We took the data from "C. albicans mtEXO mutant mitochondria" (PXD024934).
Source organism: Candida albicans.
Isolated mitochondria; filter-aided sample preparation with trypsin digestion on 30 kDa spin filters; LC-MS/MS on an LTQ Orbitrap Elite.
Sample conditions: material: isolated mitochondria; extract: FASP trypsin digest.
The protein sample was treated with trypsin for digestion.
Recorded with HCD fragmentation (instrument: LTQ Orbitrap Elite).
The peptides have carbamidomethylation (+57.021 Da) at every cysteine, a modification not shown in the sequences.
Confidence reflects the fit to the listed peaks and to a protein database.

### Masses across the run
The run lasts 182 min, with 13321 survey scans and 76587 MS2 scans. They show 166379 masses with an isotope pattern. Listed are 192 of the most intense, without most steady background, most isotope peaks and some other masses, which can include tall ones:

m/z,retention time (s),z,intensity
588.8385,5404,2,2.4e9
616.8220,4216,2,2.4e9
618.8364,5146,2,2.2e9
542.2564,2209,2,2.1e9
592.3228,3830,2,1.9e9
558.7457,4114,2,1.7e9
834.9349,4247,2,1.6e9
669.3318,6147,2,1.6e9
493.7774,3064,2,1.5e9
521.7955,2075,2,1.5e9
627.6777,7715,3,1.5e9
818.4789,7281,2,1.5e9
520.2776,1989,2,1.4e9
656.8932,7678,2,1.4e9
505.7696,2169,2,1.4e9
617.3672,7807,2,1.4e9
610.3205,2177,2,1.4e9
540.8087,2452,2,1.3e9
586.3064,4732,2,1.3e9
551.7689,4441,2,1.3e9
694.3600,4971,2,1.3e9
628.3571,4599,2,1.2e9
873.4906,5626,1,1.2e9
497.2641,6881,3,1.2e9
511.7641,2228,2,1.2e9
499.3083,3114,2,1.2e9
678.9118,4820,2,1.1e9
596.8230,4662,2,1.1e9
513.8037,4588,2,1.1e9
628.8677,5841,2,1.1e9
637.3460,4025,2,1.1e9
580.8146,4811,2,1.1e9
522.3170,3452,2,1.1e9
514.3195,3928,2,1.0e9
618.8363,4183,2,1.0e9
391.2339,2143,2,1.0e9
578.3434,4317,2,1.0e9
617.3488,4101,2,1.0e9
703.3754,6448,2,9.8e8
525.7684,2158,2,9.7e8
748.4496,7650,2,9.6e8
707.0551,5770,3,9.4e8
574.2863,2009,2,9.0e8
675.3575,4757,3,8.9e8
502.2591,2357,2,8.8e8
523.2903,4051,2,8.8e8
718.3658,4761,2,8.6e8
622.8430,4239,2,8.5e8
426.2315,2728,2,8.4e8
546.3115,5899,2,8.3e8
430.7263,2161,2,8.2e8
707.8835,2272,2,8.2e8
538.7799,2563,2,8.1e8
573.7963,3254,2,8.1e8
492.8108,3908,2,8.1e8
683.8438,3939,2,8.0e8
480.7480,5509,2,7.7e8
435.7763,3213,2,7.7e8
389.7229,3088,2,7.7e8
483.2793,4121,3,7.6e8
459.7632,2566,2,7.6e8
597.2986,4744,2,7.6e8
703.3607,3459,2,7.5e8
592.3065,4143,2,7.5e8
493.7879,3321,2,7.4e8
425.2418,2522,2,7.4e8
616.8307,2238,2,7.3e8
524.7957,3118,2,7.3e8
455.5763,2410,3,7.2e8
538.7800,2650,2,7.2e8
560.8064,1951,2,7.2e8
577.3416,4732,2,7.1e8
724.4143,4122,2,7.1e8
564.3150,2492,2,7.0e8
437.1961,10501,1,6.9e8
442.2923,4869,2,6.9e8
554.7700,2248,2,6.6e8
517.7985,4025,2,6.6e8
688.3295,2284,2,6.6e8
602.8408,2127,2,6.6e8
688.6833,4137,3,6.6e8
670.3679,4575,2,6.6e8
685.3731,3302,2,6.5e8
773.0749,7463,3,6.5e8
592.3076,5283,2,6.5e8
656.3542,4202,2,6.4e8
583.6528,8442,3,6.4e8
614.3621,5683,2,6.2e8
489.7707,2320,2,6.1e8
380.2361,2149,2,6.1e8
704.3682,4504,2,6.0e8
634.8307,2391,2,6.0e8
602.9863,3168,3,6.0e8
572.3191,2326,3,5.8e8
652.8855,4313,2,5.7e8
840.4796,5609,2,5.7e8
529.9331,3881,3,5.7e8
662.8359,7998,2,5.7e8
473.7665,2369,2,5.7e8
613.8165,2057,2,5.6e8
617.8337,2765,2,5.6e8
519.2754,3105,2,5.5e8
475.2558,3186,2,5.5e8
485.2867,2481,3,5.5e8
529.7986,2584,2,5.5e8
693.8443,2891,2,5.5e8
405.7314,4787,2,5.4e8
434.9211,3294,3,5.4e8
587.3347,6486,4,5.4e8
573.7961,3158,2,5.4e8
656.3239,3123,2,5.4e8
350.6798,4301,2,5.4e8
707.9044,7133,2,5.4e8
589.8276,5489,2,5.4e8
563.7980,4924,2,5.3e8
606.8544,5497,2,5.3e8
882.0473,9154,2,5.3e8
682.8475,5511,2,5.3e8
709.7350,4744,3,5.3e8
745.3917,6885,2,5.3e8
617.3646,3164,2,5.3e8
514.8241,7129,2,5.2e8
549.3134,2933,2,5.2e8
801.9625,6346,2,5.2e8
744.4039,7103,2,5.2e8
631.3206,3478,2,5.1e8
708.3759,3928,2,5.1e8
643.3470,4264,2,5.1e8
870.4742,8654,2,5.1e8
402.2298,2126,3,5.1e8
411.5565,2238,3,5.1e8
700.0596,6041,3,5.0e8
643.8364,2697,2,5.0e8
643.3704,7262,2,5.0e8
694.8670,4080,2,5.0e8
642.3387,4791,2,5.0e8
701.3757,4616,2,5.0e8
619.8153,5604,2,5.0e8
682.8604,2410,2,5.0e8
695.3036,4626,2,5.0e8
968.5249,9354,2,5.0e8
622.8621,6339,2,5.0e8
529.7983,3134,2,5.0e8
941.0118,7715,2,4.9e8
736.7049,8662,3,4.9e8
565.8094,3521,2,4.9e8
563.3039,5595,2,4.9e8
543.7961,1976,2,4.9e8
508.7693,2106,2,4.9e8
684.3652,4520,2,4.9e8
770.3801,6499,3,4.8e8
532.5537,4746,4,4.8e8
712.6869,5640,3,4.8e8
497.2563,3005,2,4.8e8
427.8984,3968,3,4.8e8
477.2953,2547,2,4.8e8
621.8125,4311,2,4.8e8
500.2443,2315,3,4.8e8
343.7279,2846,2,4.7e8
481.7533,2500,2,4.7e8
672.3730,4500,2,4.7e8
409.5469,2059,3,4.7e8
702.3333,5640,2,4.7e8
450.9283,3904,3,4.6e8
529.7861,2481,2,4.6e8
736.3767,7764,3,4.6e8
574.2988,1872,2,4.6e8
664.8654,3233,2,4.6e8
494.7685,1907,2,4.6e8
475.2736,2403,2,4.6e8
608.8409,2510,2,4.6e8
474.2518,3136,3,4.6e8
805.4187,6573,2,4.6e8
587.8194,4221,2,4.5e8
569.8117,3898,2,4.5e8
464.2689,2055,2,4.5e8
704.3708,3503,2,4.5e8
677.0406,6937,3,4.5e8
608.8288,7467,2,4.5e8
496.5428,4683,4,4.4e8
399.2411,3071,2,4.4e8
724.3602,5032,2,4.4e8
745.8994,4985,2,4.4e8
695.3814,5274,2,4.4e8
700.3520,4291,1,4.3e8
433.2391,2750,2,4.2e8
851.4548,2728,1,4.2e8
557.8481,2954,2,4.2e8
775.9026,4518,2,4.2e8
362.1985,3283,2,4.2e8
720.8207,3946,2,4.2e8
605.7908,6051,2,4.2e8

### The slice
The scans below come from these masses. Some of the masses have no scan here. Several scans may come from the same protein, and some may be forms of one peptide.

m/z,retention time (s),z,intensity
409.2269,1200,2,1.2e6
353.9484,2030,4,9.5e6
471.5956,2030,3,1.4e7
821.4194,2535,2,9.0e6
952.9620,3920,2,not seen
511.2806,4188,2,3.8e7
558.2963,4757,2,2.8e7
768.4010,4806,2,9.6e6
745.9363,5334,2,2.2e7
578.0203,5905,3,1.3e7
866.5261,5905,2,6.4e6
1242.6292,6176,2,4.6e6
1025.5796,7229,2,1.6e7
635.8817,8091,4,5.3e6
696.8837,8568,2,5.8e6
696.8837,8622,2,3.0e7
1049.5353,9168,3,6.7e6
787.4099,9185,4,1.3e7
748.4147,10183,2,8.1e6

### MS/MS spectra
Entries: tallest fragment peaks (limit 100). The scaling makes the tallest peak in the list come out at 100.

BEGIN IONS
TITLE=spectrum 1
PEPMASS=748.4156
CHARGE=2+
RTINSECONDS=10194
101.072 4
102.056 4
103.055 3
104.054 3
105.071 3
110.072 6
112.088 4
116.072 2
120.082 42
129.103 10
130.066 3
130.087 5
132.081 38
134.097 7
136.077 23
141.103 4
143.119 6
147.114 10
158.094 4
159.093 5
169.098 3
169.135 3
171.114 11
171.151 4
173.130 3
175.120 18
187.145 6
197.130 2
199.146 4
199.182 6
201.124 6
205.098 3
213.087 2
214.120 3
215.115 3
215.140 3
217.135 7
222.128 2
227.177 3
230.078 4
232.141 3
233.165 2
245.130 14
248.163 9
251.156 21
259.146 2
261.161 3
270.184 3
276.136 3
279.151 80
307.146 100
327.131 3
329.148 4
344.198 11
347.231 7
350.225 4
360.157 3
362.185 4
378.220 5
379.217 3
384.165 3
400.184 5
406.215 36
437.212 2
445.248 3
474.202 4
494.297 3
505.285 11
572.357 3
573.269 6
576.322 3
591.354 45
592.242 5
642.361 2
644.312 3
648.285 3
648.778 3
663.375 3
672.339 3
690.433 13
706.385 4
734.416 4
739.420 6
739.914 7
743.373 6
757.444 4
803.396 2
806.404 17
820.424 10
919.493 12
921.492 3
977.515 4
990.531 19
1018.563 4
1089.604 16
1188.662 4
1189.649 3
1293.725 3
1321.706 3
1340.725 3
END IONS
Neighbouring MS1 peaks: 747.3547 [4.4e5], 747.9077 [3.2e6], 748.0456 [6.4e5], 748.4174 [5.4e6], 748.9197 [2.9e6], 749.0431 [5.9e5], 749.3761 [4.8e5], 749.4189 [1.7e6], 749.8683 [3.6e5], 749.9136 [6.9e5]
Best match: no peptide assigned

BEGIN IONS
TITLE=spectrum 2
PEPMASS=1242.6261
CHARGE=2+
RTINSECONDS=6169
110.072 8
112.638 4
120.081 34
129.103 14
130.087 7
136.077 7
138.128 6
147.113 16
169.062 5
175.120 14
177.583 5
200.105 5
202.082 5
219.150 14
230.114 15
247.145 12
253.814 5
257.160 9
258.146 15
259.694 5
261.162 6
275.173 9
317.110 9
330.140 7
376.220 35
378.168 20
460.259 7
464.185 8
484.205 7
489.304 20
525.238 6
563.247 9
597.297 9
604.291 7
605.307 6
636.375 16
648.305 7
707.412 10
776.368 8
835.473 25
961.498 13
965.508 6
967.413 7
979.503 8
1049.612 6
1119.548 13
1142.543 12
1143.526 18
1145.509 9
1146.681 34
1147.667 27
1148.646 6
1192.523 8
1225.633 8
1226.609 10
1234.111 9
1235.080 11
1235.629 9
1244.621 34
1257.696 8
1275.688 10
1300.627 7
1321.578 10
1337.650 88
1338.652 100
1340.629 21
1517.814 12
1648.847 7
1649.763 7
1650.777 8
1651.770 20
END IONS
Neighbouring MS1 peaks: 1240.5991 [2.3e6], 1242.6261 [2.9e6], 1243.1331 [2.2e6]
Best match: FVSNDFQENKEPTIGAAFLTQK, high
From: Rab family GTPase (VPS21, Q59X89)
Assignments:
120.081  immonium F
129.103  y1-H2O
130.087  y1-NH3
147.113  y1
200.105  int(GAA)
219.150  a2
247.145  b2
257.160  y2-H2O
258.146  y2-NH3
275.173  y2
317.110  int(SND)
376.220  y3
489.304  y4
563.247  b5
636.375  y5
707.412  y6
835.473  y8
961.498  y17(2+)
967.413  b8
1049.612  y10
1119.548  y20(2+)
1192.523  b10-NH3
1234.111  parent-NH3(2+)
1257.696  y12-H2O
1275.688  y12
1321.578  b11-NH3
1517.814  y14
1649.763  b14
1650.777  b14 M+1

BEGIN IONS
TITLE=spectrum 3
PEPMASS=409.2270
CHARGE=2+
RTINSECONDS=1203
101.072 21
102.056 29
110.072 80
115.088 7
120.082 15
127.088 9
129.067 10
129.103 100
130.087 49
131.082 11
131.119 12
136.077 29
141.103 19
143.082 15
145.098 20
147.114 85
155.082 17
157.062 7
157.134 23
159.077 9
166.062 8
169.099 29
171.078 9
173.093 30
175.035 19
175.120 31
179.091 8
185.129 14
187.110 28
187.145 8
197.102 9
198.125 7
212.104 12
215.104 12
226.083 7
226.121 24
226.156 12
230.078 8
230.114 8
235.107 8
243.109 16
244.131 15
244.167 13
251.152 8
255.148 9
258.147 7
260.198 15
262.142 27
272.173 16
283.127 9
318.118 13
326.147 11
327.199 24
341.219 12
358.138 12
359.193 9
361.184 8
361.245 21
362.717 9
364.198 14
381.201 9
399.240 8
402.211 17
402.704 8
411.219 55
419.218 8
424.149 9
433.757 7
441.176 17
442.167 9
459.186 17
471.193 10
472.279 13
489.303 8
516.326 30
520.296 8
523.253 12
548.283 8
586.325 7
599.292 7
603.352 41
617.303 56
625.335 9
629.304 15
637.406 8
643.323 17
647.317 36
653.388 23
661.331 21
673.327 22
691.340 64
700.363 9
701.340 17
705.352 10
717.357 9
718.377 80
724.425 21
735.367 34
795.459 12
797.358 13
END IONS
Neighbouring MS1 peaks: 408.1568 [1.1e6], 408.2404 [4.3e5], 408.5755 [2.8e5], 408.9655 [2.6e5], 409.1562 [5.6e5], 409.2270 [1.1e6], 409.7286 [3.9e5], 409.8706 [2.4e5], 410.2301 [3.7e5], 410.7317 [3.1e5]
Best match: VDNQTLK, high
From: Dolichyl-diphosphooligosaccharide--protein glycosyltransferase subunit 1 (OST1, A0A1D8PK87)
Assignments:
101.072  immonium Q
129.103  y1-H2O
130.087  y1-NH3
147.114  y1
187.110  a2
215.104  b2
260.198  y2
358.138  int(DNQ)
361.245  y3
459.186  int(DNQT)
472.279  y4-NH3
489.303  y4
586.325  y5-NH3
603.352  y5
700.363  y6-H2O
718.377  y6

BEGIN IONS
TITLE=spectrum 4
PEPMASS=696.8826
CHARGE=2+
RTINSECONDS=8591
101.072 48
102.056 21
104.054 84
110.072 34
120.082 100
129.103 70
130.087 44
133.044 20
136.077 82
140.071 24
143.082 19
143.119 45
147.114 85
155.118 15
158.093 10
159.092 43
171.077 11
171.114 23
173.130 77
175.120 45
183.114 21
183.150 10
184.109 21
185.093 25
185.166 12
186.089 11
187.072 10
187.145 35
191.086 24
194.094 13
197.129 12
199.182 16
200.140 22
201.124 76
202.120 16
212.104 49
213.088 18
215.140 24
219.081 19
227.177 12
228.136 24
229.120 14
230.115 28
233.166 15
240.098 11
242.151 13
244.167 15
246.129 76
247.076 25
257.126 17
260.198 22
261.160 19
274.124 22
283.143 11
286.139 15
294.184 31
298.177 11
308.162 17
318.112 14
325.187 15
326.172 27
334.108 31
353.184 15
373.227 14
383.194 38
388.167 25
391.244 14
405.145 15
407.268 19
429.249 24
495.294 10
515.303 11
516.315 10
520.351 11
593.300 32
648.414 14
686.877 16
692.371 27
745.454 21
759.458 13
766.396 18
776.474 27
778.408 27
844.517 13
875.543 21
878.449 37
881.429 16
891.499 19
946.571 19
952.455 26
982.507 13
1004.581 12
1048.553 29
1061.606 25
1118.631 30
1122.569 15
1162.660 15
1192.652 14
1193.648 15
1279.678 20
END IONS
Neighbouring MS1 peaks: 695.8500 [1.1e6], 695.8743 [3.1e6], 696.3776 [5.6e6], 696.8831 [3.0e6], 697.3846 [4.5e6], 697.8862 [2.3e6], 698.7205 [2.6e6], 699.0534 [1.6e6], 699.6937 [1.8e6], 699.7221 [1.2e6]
Best match: ISMDAVQQLLFK, high
From: Dolichyl-diphosphooligosaccharide--protein glycosyltransferase subunit 1 (OST1, A0A1D8PK87)
Assignments:
101.072  immonium Q
104.054  immonium M
120.082  immonium F
129.103  y1-H2O
130.087  y1-NH3
147.114  y1
173.130  a2
183.114  b2-H2O
201.124  b2
286.139  int(DAV)
294.184  y2
318.112  int(MDA)
334.108  int(SMD)
405.145  int(SMDA)
407.268  y3
520.351  y4
648.414  y5
776.474  y6
875.543  y7
946.571  y8
1061.606  y9
1192.652  y10
1193.648  y10 M+1
1279.678  y11
Apparently also in the isolation window: QTIGLWVSDMLK/2 at m/z 695.88, with b2 230.115, y2 260.198, y5 593.300, y6 692.371, y7 878.449, y9 1048.553

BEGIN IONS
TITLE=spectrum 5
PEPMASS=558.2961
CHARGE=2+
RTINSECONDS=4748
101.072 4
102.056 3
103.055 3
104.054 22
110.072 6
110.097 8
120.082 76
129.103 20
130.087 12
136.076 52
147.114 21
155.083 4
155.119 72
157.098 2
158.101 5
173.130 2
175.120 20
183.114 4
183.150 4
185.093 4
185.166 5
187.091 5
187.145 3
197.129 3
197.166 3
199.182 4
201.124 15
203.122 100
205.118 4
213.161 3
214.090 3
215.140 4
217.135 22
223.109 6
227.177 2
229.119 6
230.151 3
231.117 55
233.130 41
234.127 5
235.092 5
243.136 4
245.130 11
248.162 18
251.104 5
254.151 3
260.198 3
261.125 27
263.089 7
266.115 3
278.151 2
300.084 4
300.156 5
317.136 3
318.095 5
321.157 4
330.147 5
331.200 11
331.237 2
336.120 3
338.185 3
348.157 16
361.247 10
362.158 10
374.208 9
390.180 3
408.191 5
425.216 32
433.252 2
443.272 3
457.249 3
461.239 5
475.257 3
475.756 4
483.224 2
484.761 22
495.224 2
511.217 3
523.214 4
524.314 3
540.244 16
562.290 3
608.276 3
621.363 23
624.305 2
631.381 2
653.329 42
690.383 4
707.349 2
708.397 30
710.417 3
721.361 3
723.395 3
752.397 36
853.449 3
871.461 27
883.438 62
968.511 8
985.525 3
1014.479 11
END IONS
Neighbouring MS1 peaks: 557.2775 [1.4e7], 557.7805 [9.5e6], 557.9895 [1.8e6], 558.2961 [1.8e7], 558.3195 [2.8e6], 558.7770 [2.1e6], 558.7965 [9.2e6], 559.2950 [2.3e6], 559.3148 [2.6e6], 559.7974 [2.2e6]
Best match: FPYSPYLTK, high
From: Dolichyl-diphosphooligosaccharide--protein glycosyltransferase subunit 1 (OST1, A0A1D8PK87)
Assignments:
120.082  immonium F
129.103  y1-H2O
130.087  y1-NH3
136.076  immonium Y
147.114  y1
217.135  a2
230.151  y2-H2O
245.130  b2
248.162  y2
330.147  int(PYS-H2O)
348.157  int(PYS)
361.247  y3
374.208  int(PYL)
390.180  b3-H2O
408.191  b3
461.239  int(SPYL)
475.257  int(PYLT)
475.756  y8-H2O(2+)
484.761  y8(2+)
495.224  b4
524.314  y4
608.276  int(PYSPY)
621.363  y5
690.383  y6-H2O
708.397  y6
721.361  int(PYSPYL)
853.449  y7-H2O
871.461  y7
968.511  y8
Apparently also in the isolation window: VMMVLDSYR/2 at m/z 557.28, with y1 175.120, b2 231.117, y2 338.185, b3 362.158, y3 425.216, y4 540.244, y5 653.329, y6 752.397, y7 883.438, y8 1014.479

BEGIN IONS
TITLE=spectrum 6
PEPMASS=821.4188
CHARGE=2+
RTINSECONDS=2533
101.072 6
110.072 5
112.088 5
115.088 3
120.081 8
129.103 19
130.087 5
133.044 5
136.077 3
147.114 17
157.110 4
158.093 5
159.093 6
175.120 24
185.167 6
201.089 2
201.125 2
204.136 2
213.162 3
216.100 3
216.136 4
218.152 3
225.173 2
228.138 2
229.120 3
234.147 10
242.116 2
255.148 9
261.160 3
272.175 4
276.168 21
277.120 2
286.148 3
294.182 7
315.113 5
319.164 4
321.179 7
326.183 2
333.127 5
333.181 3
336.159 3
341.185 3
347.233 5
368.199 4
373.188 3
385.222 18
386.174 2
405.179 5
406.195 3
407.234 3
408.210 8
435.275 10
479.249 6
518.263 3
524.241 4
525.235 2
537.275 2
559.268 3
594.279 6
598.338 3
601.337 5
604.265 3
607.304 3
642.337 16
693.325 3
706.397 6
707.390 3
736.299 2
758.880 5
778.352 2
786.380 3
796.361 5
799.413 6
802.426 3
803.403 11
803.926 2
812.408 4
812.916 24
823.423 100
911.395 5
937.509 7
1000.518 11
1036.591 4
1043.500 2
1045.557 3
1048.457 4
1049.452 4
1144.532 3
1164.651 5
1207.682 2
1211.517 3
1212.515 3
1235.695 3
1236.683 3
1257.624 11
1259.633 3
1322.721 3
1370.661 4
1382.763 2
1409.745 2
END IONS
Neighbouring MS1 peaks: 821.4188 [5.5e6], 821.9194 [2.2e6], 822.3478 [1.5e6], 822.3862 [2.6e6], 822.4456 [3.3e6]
Best match: RIDLTANTDNANAPR, fairly high
From: Rab family GTPase (VPS21, Q59X89)
Assignments:
112.088  immonium R-NH3
157.110  y1-H2O
158.093  y1-NH3
175.120  y1
255.148  y2-NH3
272.175  y2
326.183  y3-NH3
368.199  b3-NH3
385.222  b3
642.337  y6
812.408  parent-H2O(2+)
812.916  parent-NH3(2+)
1000.518  b9
1043.500  y10
1144.532  y11
1257.624  y12
1370.661  b13

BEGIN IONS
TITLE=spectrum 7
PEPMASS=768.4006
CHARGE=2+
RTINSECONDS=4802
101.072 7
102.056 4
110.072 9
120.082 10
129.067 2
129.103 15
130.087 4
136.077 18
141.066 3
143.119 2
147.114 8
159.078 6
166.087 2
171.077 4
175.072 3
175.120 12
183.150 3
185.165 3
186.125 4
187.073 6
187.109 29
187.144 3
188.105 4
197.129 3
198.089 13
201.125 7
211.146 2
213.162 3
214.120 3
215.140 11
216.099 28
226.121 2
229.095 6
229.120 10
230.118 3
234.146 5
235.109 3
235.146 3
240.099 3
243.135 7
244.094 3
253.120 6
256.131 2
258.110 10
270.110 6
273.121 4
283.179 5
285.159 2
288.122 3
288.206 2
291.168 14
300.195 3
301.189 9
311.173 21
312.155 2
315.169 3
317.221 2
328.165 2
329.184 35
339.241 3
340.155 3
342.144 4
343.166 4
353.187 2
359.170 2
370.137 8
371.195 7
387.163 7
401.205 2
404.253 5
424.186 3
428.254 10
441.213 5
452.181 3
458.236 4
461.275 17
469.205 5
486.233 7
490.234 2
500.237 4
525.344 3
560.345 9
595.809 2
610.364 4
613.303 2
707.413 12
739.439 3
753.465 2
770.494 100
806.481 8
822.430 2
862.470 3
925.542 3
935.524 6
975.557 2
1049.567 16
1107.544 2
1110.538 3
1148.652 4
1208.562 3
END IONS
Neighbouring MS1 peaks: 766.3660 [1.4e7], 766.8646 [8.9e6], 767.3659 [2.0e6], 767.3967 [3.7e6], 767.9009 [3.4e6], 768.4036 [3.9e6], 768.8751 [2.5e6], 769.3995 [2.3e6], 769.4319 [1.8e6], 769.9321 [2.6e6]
Best match: TGNNVNEVFVGIGSK isolated at M+1, high
From: Rab family GTPase (VPS21, Q59X89)
Assignments:
102.056  immonium E
120.082  immonium F
129.103  y1-H2O
130.087  y1-NH3
141.066  b2-H2O
147.114  y1
159.078  b2
234.146  y2
273.121  b3
291.168  y3
315.169  int(GIGS)
328.165  int(NNV)
343.166  int(VNE)
359.170  a4
370.137  b4-NH3
387.163  b4
404.253  y4
458.236  a5
461.275  y5
469.205  b5-NH3
486.233  b5
490.234  int(NEVF)
560.345  y6
707.413  y7
806.481  y8
935.524  y9
1049.567  y10

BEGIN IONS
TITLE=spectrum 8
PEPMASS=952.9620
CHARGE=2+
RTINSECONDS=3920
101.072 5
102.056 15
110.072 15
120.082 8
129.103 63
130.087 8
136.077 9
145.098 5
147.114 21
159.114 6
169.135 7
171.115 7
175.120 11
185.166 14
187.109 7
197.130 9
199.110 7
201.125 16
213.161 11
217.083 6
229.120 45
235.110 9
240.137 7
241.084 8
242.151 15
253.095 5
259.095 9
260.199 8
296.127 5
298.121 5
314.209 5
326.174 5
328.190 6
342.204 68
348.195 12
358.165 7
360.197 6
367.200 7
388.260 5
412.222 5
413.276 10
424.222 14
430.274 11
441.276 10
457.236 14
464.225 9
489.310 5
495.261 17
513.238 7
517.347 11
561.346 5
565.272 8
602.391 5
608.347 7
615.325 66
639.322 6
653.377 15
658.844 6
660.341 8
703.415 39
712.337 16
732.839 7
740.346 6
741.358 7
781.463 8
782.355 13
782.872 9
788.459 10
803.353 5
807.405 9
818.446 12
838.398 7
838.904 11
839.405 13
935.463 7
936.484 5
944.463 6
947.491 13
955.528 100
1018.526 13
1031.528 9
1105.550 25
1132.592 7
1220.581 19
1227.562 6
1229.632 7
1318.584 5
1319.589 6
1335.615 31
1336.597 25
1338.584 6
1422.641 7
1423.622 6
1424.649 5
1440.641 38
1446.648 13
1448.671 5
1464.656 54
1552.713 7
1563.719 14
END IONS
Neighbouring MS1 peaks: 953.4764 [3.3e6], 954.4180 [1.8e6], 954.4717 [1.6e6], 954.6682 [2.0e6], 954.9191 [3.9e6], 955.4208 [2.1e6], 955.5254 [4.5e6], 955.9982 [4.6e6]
Best match: LDLVEDDSAEDGETLRK, high
From: Rab family GTPase (VPS21, Q59X89)
Assignments:
102.056  immonium E
129.103  y1-H2O
130.087  y1-NH3
147.114  y1
201.125  a2
229.120  b2
314.209  a3
328.190  int(DLV)
342.204  b3
413.276  a4
441.276  b4
517.347  y4
703.415  y6
732.839  y13(2+)
782.355  y14(2+)
818.446  y7
838.904  y15(2+)
839.405  y15(2+) M+1
944.463  parent-NH3(2+)
947.491  y8
1018.526  y9
1105.550  y10
1220.581  y11
1318.584  y12-NH3
1319.589  y12-NH3 M+1
1335.615  y12
1446.648  y13-H2O
1464.656  y13
1563.719  y14

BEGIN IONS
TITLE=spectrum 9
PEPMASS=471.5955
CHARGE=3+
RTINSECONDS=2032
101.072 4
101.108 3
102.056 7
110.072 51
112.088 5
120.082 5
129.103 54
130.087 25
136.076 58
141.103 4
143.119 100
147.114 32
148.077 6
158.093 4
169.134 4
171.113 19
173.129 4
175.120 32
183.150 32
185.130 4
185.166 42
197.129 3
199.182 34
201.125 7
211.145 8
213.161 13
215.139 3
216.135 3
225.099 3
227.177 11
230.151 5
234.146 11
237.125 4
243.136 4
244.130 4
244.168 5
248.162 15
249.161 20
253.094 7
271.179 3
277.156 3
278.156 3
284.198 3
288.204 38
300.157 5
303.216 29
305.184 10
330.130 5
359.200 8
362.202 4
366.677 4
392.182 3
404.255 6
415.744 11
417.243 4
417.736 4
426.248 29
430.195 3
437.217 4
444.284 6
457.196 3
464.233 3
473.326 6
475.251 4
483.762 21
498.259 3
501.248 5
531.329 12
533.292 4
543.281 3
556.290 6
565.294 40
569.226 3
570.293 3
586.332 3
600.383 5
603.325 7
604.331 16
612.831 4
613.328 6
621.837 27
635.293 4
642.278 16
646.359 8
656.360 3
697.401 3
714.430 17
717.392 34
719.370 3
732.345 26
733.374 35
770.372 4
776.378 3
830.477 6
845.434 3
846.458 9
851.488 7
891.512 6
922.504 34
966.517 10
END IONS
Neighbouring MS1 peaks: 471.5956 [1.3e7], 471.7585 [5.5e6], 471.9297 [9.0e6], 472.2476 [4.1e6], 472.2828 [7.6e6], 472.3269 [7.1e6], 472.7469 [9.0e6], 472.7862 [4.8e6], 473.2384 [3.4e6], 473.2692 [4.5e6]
Best match: GLLYDHNRPVTK, high
From: Dolichyl-diphosphooligosaccharide--protein glycosyltransferase subunit 1 (OST1, A0A1D8PK87)
Assignments:
101.108  immonium K
110.072  immonium H
112.088  immonium R-NH3
129.103  y1-H2O
130.087  y1-NH3
136.076  immonium Y
143.119  a2
147.114  y1
171.113  b2
230.151  y2-H2O
248.162  y2
284.198  b3
392.182  int(LYD)
417.243  y7-H2O(2+)
417.736  y7-NH3(2+)
426.248  y7(2+)
444.284  y4
475.251  y8-NH3(2+)
483.762  y8(2+)
556.290  y9-H2O(2+)
565.294  y9(2+)
600.383  y5
612.831  y10-H2O(2+)
613.328  y10-NH3(2+)
621.837  y10(2+)
697.401  y6-NH3
714.430  y6
851.488  y7
966.517  y8

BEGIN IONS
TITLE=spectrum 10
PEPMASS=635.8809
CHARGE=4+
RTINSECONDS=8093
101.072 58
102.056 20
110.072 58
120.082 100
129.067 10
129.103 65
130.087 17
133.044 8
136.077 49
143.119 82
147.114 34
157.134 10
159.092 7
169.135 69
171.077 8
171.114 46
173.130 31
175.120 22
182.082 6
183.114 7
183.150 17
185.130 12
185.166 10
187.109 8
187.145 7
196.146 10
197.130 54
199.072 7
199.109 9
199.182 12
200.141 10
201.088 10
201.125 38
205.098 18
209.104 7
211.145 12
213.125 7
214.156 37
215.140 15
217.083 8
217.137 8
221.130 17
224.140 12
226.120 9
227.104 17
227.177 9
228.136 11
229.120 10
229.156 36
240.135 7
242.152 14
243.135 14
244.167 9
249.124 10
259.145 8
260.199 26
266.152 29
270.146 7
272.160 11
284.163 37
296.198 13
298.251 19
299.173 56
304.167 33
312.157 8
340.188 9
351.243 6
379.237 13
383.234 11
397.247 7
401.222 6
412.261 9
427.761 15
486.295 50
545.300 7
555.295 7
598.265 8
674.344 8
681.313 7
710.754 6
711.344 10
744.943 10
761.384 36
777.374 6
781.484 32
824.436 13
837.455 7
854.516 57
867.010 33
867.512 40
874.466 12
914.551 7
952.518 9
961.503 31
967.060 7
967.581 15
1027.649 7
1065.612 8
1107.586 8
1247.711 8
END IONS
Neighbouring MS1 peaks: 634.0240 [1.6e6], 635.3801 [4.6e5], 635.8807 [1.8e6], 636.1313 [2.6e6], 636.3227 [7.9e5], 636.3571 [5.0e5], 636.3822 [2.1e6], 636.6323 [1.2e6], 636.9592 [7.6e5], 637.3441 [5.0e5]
Best match: AVQLPVSIPFHSEILKPVVPELK, fairly high
From: [acyl-carrier-protein] S-malonyltransferase (MCT1, A0A1D8PT17)
Assignments:
101.072  immonium Q
102.056  immonium E
110.072  immonium H
120.082  immonium F
129.103  y1-H2O
130.087  y1-NH3
143.119  a2
147.114  y1
171.114  b2
260.199  y2
266.152  int(PVS-H2O)
284.163  int(PVS)
296.198  int(PVV)
299.173  b3
340.188  int(PEL)
397.247  int(LPVS)
412.261  b4
486.295  y4
598.265  int(PFHSE)
744.943  y13(2+)
781.484  y7
867.010  y15(2+)
867.512  y15(2+) M+1
914.551  y16-H2O(2+)
967.060  y17(2+)

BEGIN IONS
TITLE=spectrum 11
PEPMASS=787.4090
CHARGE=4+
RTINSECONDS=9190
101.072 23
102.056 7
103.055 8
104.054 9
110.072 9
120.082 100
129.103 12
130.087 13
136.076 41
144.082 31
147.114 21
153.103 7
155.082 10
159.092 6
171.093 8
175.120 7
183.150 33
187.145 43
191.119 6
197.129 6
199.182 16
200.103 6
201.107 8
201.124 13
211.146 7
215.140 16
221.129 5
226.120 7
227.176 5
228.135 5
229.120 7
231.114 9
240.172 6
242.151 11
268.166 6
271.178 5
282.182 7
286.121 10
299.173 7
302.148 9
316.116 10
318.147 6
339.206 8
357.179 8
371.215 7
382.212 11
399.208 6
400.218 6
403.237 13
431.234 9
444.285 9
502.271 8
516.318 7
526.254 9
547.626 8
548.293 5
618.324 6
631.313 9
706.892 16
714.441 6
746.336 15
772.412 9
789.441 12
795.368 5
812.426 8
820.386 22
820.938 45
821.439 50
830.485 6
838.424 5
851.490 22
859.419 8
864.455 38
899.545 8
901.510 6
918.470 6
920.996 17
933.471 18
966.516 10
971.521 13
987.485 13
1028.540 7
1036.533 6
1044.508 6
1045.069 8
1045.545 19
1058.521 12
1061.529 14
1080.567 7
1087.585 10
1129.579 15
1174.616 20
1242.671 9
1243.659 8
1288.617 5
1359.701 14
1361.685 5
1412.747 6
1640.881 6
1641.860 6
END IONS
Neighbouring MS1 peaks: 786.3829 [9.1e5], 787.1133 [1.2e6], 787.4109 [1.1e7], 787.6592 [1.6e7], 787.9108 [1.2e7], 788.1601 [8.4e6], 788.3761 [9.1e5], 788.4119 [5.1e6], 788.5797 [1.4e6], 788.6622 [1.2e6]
Relative to scan 9, the neutral mass is about 1733.84 Da heavier. Shared peaks include that scan's y1, y4, y7 and y8.
Best match: YGPIAEDIQAFTLSPMGLLYDHNRPVTK, high
From: Dolichyl-diphosphooligosaccharide--protein glycosyltransferase subunit 1 (OST1, A0A1D8PK87)
Assignments:
101.072  immonium Q
102.056  immonium E
104.054  immonium M
110.072  immonium H
120.082  immonium F
129.103  y1-H2O
130.087  y1-NH3
136.076  immonium Y
147.114  y1
155.082  int(GP)
183.150  int(PI-CO)
197.129  int(PV)
199.182  int(LL-CO)
200.103  int(QA)
201.124  int(LS)
211.146  int(PI)
227.176  int(LL)
229.120  int(DI)
242.151  int(IQ)
268.166  int(GPI)
282.182  int(PIA)
316.116  int(AED)
318.147  b3
339.206  int(GPIA)
357.179  int(DIQ)
399.208  int(PMGL)
403.237  a4
431.234  b4
444.285  y4
502.271  b5
526.254  int(PIAED)
547.626  y14(3+)
631.313  b6
706.892  y12(2+)
746.336  b7
772.412  y13(2+)
812.426  y14-NH3(2+)
820.938  y14(2+)
821.439  y14(2+) M+1
851.490  y7
859.419  b8
864.455  y15(2+)
920.996  y16(2+)
966.516  y8
971.521  y17(2+)
987.485  b9
1036.533  y18-NH3(2+)
1045.069  y18(2+)
1058.521  b10
1080.567  y19(2+)
1129.579  y9
1242.671  y10
1288.617  b12-H2O
1640.881  y14
Apparently also in the isolation window: TIGGALQISDNSELR/2 at m/z 787.42, with y1 175.120, b2 215.140, y5 618.324, y7 820.386, y8 933.471, y9 1061.529, y10 1174.616, y13 1359.701

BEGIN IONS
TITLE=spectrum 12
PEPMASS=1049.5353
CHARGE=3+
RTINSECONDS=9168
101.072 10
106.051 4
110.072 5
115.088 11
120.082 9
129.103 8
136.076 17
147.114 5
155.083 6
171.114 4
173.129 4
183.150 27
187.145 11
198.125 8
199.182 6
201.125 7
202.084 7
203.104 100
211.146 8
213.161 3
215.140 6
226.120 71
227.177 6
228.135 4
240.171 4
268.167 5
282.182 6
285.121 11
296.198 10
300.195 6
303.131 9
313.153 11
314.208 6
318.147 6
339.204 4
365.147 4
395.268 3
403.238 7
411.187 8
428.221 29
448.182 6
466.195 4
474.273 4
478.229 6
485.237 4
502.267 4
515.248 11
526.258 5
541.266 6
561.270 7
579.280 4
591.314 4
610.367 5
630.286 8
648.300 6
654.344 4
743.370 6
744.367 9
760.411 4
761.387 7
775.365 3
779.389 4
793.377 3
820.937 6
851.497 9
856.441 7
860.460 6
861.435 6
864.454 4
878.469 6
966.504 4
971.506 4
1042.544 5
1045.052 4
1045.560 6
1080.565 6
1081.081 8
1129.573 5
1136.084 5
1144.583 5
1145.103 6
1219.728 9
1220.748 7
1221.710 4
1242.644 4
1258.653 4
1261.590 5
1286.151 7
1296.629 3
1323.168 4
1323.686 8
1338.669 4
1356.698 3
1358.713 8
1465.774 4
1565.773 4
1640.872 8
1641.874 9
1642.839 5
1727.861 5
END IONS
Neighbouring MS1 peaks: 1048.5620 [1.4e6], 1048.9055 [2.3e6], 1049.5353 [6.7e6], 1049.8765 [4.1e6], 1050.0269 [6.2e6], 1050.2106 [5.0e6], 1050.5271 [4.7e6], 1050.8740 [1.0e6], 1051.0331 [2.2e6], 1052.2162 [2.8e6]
The same neutral mass as scan 11, in a different charge state and at about the same time. Shared peaks include scan 11's y9, y10, y14, y14(2+), y15(2+), y17(2+), y18(2+) and y19(2+).
Best match: YGPIAEDIQAFTLSPMGLLYDHNRPVTK, fairly high
From: Dolichyl-diphosphooligosaccharide--protein glycosyltransferase subunit 1 (OST1, A0A1D8PK87)
Assignments:
101.072  immonium Q
110.072  immonium H
120.082  immonium F
129.103  y1-H2O
136.076  immonium Y
147.114  y1
318.147  b3
474.273  a5
502.267  b5
820.937  y14(2+)
851.497  y7
864.454  y15(2+)
966.504  y8
971.506  y17(2+)
1045.052  y18(2+)
1045.560  y18(2+) M+1
1080.565  y19(2+)
1129.573  y9
1136.084  y20-NH3(2+)
1144.583  y20(2+)
1242.644  y10
1258.653  y22(2+)
1323.168  y23(2+)
1358.713  y24(2+)
1640.872  y14
1641.874  y14 M+1
1727.861  y15

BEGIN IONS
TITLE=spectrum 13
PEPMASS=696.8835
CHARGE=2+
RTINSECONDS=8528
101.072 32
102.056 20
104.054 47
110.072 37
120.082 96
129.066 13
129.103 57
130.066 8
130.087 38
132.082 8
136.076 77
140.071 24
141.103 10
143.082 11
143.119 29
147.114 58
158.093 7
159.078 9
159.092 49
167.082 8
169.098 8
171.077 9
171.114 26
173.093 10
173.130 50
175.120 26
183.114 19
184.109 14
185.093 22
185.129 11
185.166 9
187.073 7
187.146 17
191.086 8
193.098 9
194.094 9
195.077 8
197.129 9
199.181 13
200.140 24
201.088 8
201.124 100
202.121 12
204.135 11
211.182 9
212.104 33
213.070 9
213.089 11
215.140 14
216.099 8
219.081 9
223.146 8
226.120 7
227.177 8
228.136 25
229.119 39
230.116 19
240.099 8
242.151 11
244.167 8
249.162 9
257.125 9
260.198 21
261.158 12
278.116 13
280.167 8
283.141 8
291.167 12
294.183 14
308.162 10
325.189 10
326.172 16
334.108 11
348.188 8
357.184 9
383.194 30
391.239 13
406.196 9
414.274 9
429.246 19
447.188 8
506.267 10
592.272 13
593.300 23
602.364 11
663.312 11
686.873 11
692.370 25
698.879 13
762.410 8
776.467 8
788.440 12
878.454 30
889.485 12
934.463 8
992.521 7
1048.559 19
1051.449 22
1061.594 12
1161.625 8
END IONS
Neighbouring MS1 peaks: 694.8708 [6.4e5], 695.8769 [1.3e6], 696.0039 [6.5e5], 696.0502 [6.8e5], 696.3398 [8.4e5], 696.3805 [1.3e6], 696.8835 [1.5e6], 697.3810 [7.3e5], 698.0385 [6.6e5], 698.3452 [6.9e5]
Same precursor as scan 4. Recurring here: scan 4's b2, y1, y2, y6 and y9.
Best match: ISMDAVQQLLFK, high
From: Dolichyl-diphosphooligosaccharide--protein glycosyltransferase subunit 1 (OST1, A0A1D8PK87)
Assignments:
101.072  immonium Q
104.054  immonium M
120.082  immonium F
129.103  y1-H2O
130.087  y1-NH3
147.114  y1
173.130  a2
183.114  b2-H2O
201.124  b2
294.183  y2
334.108  int(SMD)
447.188  b4
776.467  y6
1061.594  y9

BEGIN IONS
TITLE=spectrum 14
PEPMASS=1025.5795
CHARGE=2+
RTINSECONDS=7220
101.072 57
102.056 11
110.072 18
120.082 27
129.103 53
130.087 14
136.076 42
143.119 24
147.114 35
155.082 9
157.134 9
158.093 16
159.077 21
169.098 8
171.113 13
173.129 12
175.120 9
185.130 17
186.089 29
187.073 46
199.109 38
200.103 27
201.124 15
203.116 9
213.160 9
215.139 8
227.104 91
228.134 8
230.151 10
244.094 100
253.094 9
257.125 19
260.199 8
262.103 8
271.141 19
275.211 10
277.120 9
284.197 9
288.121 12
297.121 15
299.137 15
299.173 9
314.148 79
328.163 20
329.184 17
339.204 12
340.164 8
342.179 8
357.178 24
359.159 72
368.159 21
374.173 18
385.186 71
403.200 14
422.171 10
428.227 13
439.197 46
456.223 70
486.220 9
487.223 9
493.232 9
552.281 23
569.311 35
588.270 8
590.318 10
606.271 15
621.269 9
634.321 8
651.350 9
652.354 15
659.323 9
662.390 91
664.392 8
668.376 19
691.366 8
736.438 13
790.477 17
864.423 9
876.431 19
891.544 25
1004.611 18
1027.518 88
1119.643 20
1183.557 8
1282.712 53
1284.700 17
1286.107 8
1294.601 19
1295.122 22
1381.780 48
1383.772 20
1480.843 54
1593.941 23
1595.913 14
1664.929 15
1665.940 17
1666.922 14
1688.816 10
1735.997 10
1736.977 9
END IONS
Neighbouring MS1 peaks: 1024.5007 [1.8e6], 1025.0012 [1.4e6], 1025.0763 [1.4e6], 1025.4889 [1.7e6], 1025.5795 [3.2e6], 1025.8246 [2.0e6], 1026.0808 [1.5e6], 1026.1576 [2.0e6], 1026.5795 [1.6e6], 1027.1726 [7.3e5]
Best match: NAQAAIVVYDITKPASFIK isolated at M+1, high
From: Rab family GTPase (VPS21, Q59X89)
Assignments:
101.072  immonium Q
120.082  immonium F
129.103  y1-H2O
130.087  y1-NH3
136.076  immonium Y
147.114  y1
157.134  int(AI-CO)
158.093  a2
159.077  int(AS)
169.098  int(PA)
185.130  int(AI)
186.089  b2
200.103  int(AQ)
213.160  int(IV)
215.139  int(IT)
230.151  int(TK)
260.199  y2
271.141  int(AQA)
284.197  int(AIV)
297.121  b3-NH3
314.148  b3
342.179  int(AQAA)
368.159  b4-NH3
385.186  b4
403.200  int(PASF)
428.227  a5
439.197  b5-NH3
456.223  b5
493.232  int(YDIT)
552.281  b6-NH3
569.311  b6
651.350  b7-NH3
652.354  b7-NH3 M+1
662.390  y6
668.376  b7
790.477  y7
891.544  y8
1004.611  y9
1027.518  b10-H2O
1119.643  y10
1282.712  y11
1381.780  y12
1480.843  y13
1593.941  y14
1735.997  y16

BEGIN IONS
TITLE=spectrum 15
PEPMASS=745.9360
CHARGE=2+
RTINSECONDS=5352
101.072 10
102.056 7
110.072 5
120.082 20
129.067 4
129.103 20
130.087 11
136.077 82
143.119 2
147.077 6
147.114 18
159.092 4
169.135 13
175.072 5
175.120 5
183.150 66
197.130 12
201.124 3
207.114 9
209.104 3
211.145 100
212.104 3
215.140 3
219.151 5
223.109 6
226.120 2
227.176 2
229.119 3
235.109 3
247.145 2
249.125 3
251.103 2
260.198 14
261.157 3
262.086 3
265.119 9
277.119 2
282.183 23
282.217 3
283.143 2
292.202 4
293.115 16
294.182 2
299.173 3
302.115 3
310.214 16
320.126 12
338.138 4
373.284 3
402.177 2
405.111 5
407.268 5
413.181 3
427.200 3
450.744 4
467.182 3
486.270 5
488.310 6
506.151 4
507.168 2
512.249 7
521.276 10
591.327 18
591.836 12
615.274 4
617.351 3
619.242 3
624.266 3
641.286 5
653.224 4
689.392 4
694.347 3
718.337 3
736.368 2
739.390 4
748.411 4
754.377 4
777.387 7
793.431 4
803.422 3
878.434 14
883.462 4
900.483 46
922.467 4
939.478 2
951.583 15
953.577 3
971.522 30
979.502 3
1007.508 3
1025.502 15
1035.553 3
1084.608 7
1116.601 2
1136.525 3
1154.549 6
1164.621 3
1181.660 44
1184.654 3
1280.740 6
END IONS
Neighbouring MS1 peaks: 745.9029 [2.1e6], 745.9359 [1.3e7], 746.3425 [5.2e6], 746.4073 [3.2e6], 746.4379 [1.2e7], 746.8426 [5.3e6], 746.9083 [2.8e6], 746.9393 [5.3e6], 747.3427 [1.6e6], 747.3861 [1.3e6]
Best match: LPVPIAPNSNVELK, high
From: Dolichyl-diphosphooligosaccharide--protein glycosyltransferase subunit 1 (OST1, A0A1D8PK87)
Assignments:
102.056  immonium E
129.103  y1-H2O
130.087  y1-NH3
147.114  y1
169.135  int(PV-CO)
183.150  a2
197.130  int(PV)
201.124  int(VE-CO)
211.145  b2
212.104  int(PN)
229.119  int(VE)
260.198  y2
282.183  int(PIA)
282.217  a3
283.143  int(APN)
292.202  b3-H2O
294.182  int(PVP)
310.214  b3
407.268  b4
413.181  int(PNSN)
450.744  y8(2+)
488.310  y4
512.249  int(PNSNV)
689.392  y6
883.462  y8-NH3
900.483  y8
971.522  y9
1084.608  y10
1181.660  y11
Apparently also in the isolation window: SSYEFTCEDIIK/2 at m/z 746.34, with b2 175.072, b3 338.138, y3 373.284, b4 467.182, y5 617.351, y6 777.387, y7 878.434, y8 1025.502, y9 1154.549

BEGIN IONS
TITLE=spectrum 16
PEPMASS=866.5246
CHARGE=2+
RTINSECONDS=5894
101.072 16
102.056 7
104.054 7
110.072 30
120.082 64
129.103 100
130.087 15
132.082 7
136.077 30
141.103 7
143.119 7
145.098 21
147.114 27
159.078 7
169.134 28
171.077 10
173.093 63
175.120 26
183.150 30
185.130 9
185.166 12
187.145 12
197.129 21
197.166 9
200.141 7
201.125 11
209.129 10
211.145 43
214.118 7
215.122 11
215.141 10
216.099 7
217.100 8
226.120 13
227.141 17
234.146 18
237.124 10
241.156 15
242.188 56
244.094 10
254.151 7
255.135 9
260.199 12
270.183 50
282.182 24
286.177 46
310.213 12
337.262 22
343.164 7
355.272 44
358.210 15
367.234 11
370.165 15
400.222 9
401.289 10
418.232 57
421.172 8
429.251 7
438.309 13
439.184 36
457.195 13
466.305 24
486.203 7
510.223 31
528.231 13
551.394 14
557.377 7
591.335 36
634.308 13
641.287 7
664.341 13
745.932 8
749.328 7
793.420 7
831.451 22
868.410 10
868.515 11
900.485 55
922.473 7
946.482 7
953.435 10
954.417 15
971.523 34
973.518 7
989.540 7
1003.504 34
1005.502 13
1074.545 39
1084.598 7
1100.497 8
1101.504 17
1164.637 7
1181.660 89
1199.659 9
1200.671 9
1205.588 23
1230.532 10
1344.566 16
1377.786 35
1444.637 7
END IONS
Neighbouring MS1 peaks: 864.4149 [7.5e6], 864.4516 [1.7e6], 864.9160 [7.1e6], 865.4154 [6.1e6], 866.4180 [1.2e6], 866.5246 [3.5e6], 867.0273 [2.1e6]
Against scan 15, the neutral mass is about 241.18 Da heavier. Recurring here: that scan's y1, y2, y8, y9, y10 and y11. Shifted by that mass: scan 15's b3 to 551.394 (b5 here).
Best match: LKLPVPIAPNSNVELK, high
From: Dolichyl-diphosphooligosaccharide--protein glycosyltransferase subunit 1 (OST1, A0A1D8PK87)
Assignments:
102.056  immonium E
129.103  y1-H2O
130.087  y1-NH3
147.114  y1
242.188  b2
260.199  y2
282.182  int(PIA)
310.213  int(LPV)
337.262  b3-H2O
343.164  int(NVE)
355.272  b3
438.309  int(KLPV)
551.394  b5
591.335  y11(2+)
745.932  y14(2+)
900.485  y8
971.523  y9
1084.598  y10
1164.637  y11-NH3
1181.660  y11
1377.786  y13

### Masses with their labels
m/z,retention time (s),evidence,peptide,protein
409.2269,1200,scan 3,VDNQTLK,OST1
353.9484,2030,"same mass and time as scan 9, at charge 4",GLLYDHNRPVTK,OST1
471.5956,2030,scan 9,GLLYDHNRPVTK,OST1
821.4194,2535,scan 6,RIDLTANTDNANAPR,VPS21
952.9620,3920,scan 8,LDLVEDDSAEDGETLRK,VPS21
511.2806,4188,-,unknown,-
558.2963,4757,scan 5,FPYSPYLTK,OST1
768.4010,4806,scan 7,TGNNVNEVFVGIGSK isolated at M+1,VPS21
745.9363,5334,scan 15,LPVPIAPNSNVELK,OST1
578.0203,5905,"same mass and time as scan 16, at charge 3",LKLPVPIAPNSNVELK,OST1
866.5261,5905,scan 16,LKLPVPIAPNSNVELK,OST1
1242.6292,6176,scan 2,FVSNDFQENKEPTIGAAFLTQK,VPS21
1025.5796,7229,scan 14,NAQAAIVVYDITKPASFIK isolated at M+1,VPS21
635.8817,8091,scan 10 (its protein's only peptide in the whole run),AVQLPVSIPFHSEILKPVVPELK,MCT1 (rests on one peptide)
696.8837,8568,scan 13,ISMDAVQQLLFK,OST1
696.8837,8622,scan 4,ISMDAVQQLLFK,OST1
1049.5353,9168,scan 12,YGPIAEDIQAFTLSPMGLLYDHNRPVTK,OST1
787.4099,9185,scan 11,YGPIAEDIQAFTLSPMGLLYDHNRPVTK,OST1
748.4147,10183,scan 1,unknown,-

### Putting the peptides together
- Scans 2, 6, 7, 8 and 14: 5 peptides of Rab family GTPase (VPS21, Q59X89). These scans cover residues 30-51, 82-100, 125-141, 165-179 and 198-212 of its 216 residues.
- Scans 3, 4, 5, 9, 11, 12, 13, 15 and 16: 7 peptides of Dolichyl-diphosphooligosaccharide--protein glycosyltransferase subunit 1 (OST1, A0A1D8PK87). These scans cover residues 105-120, 136-147, 151-159 and 193-227 of its 470 residues.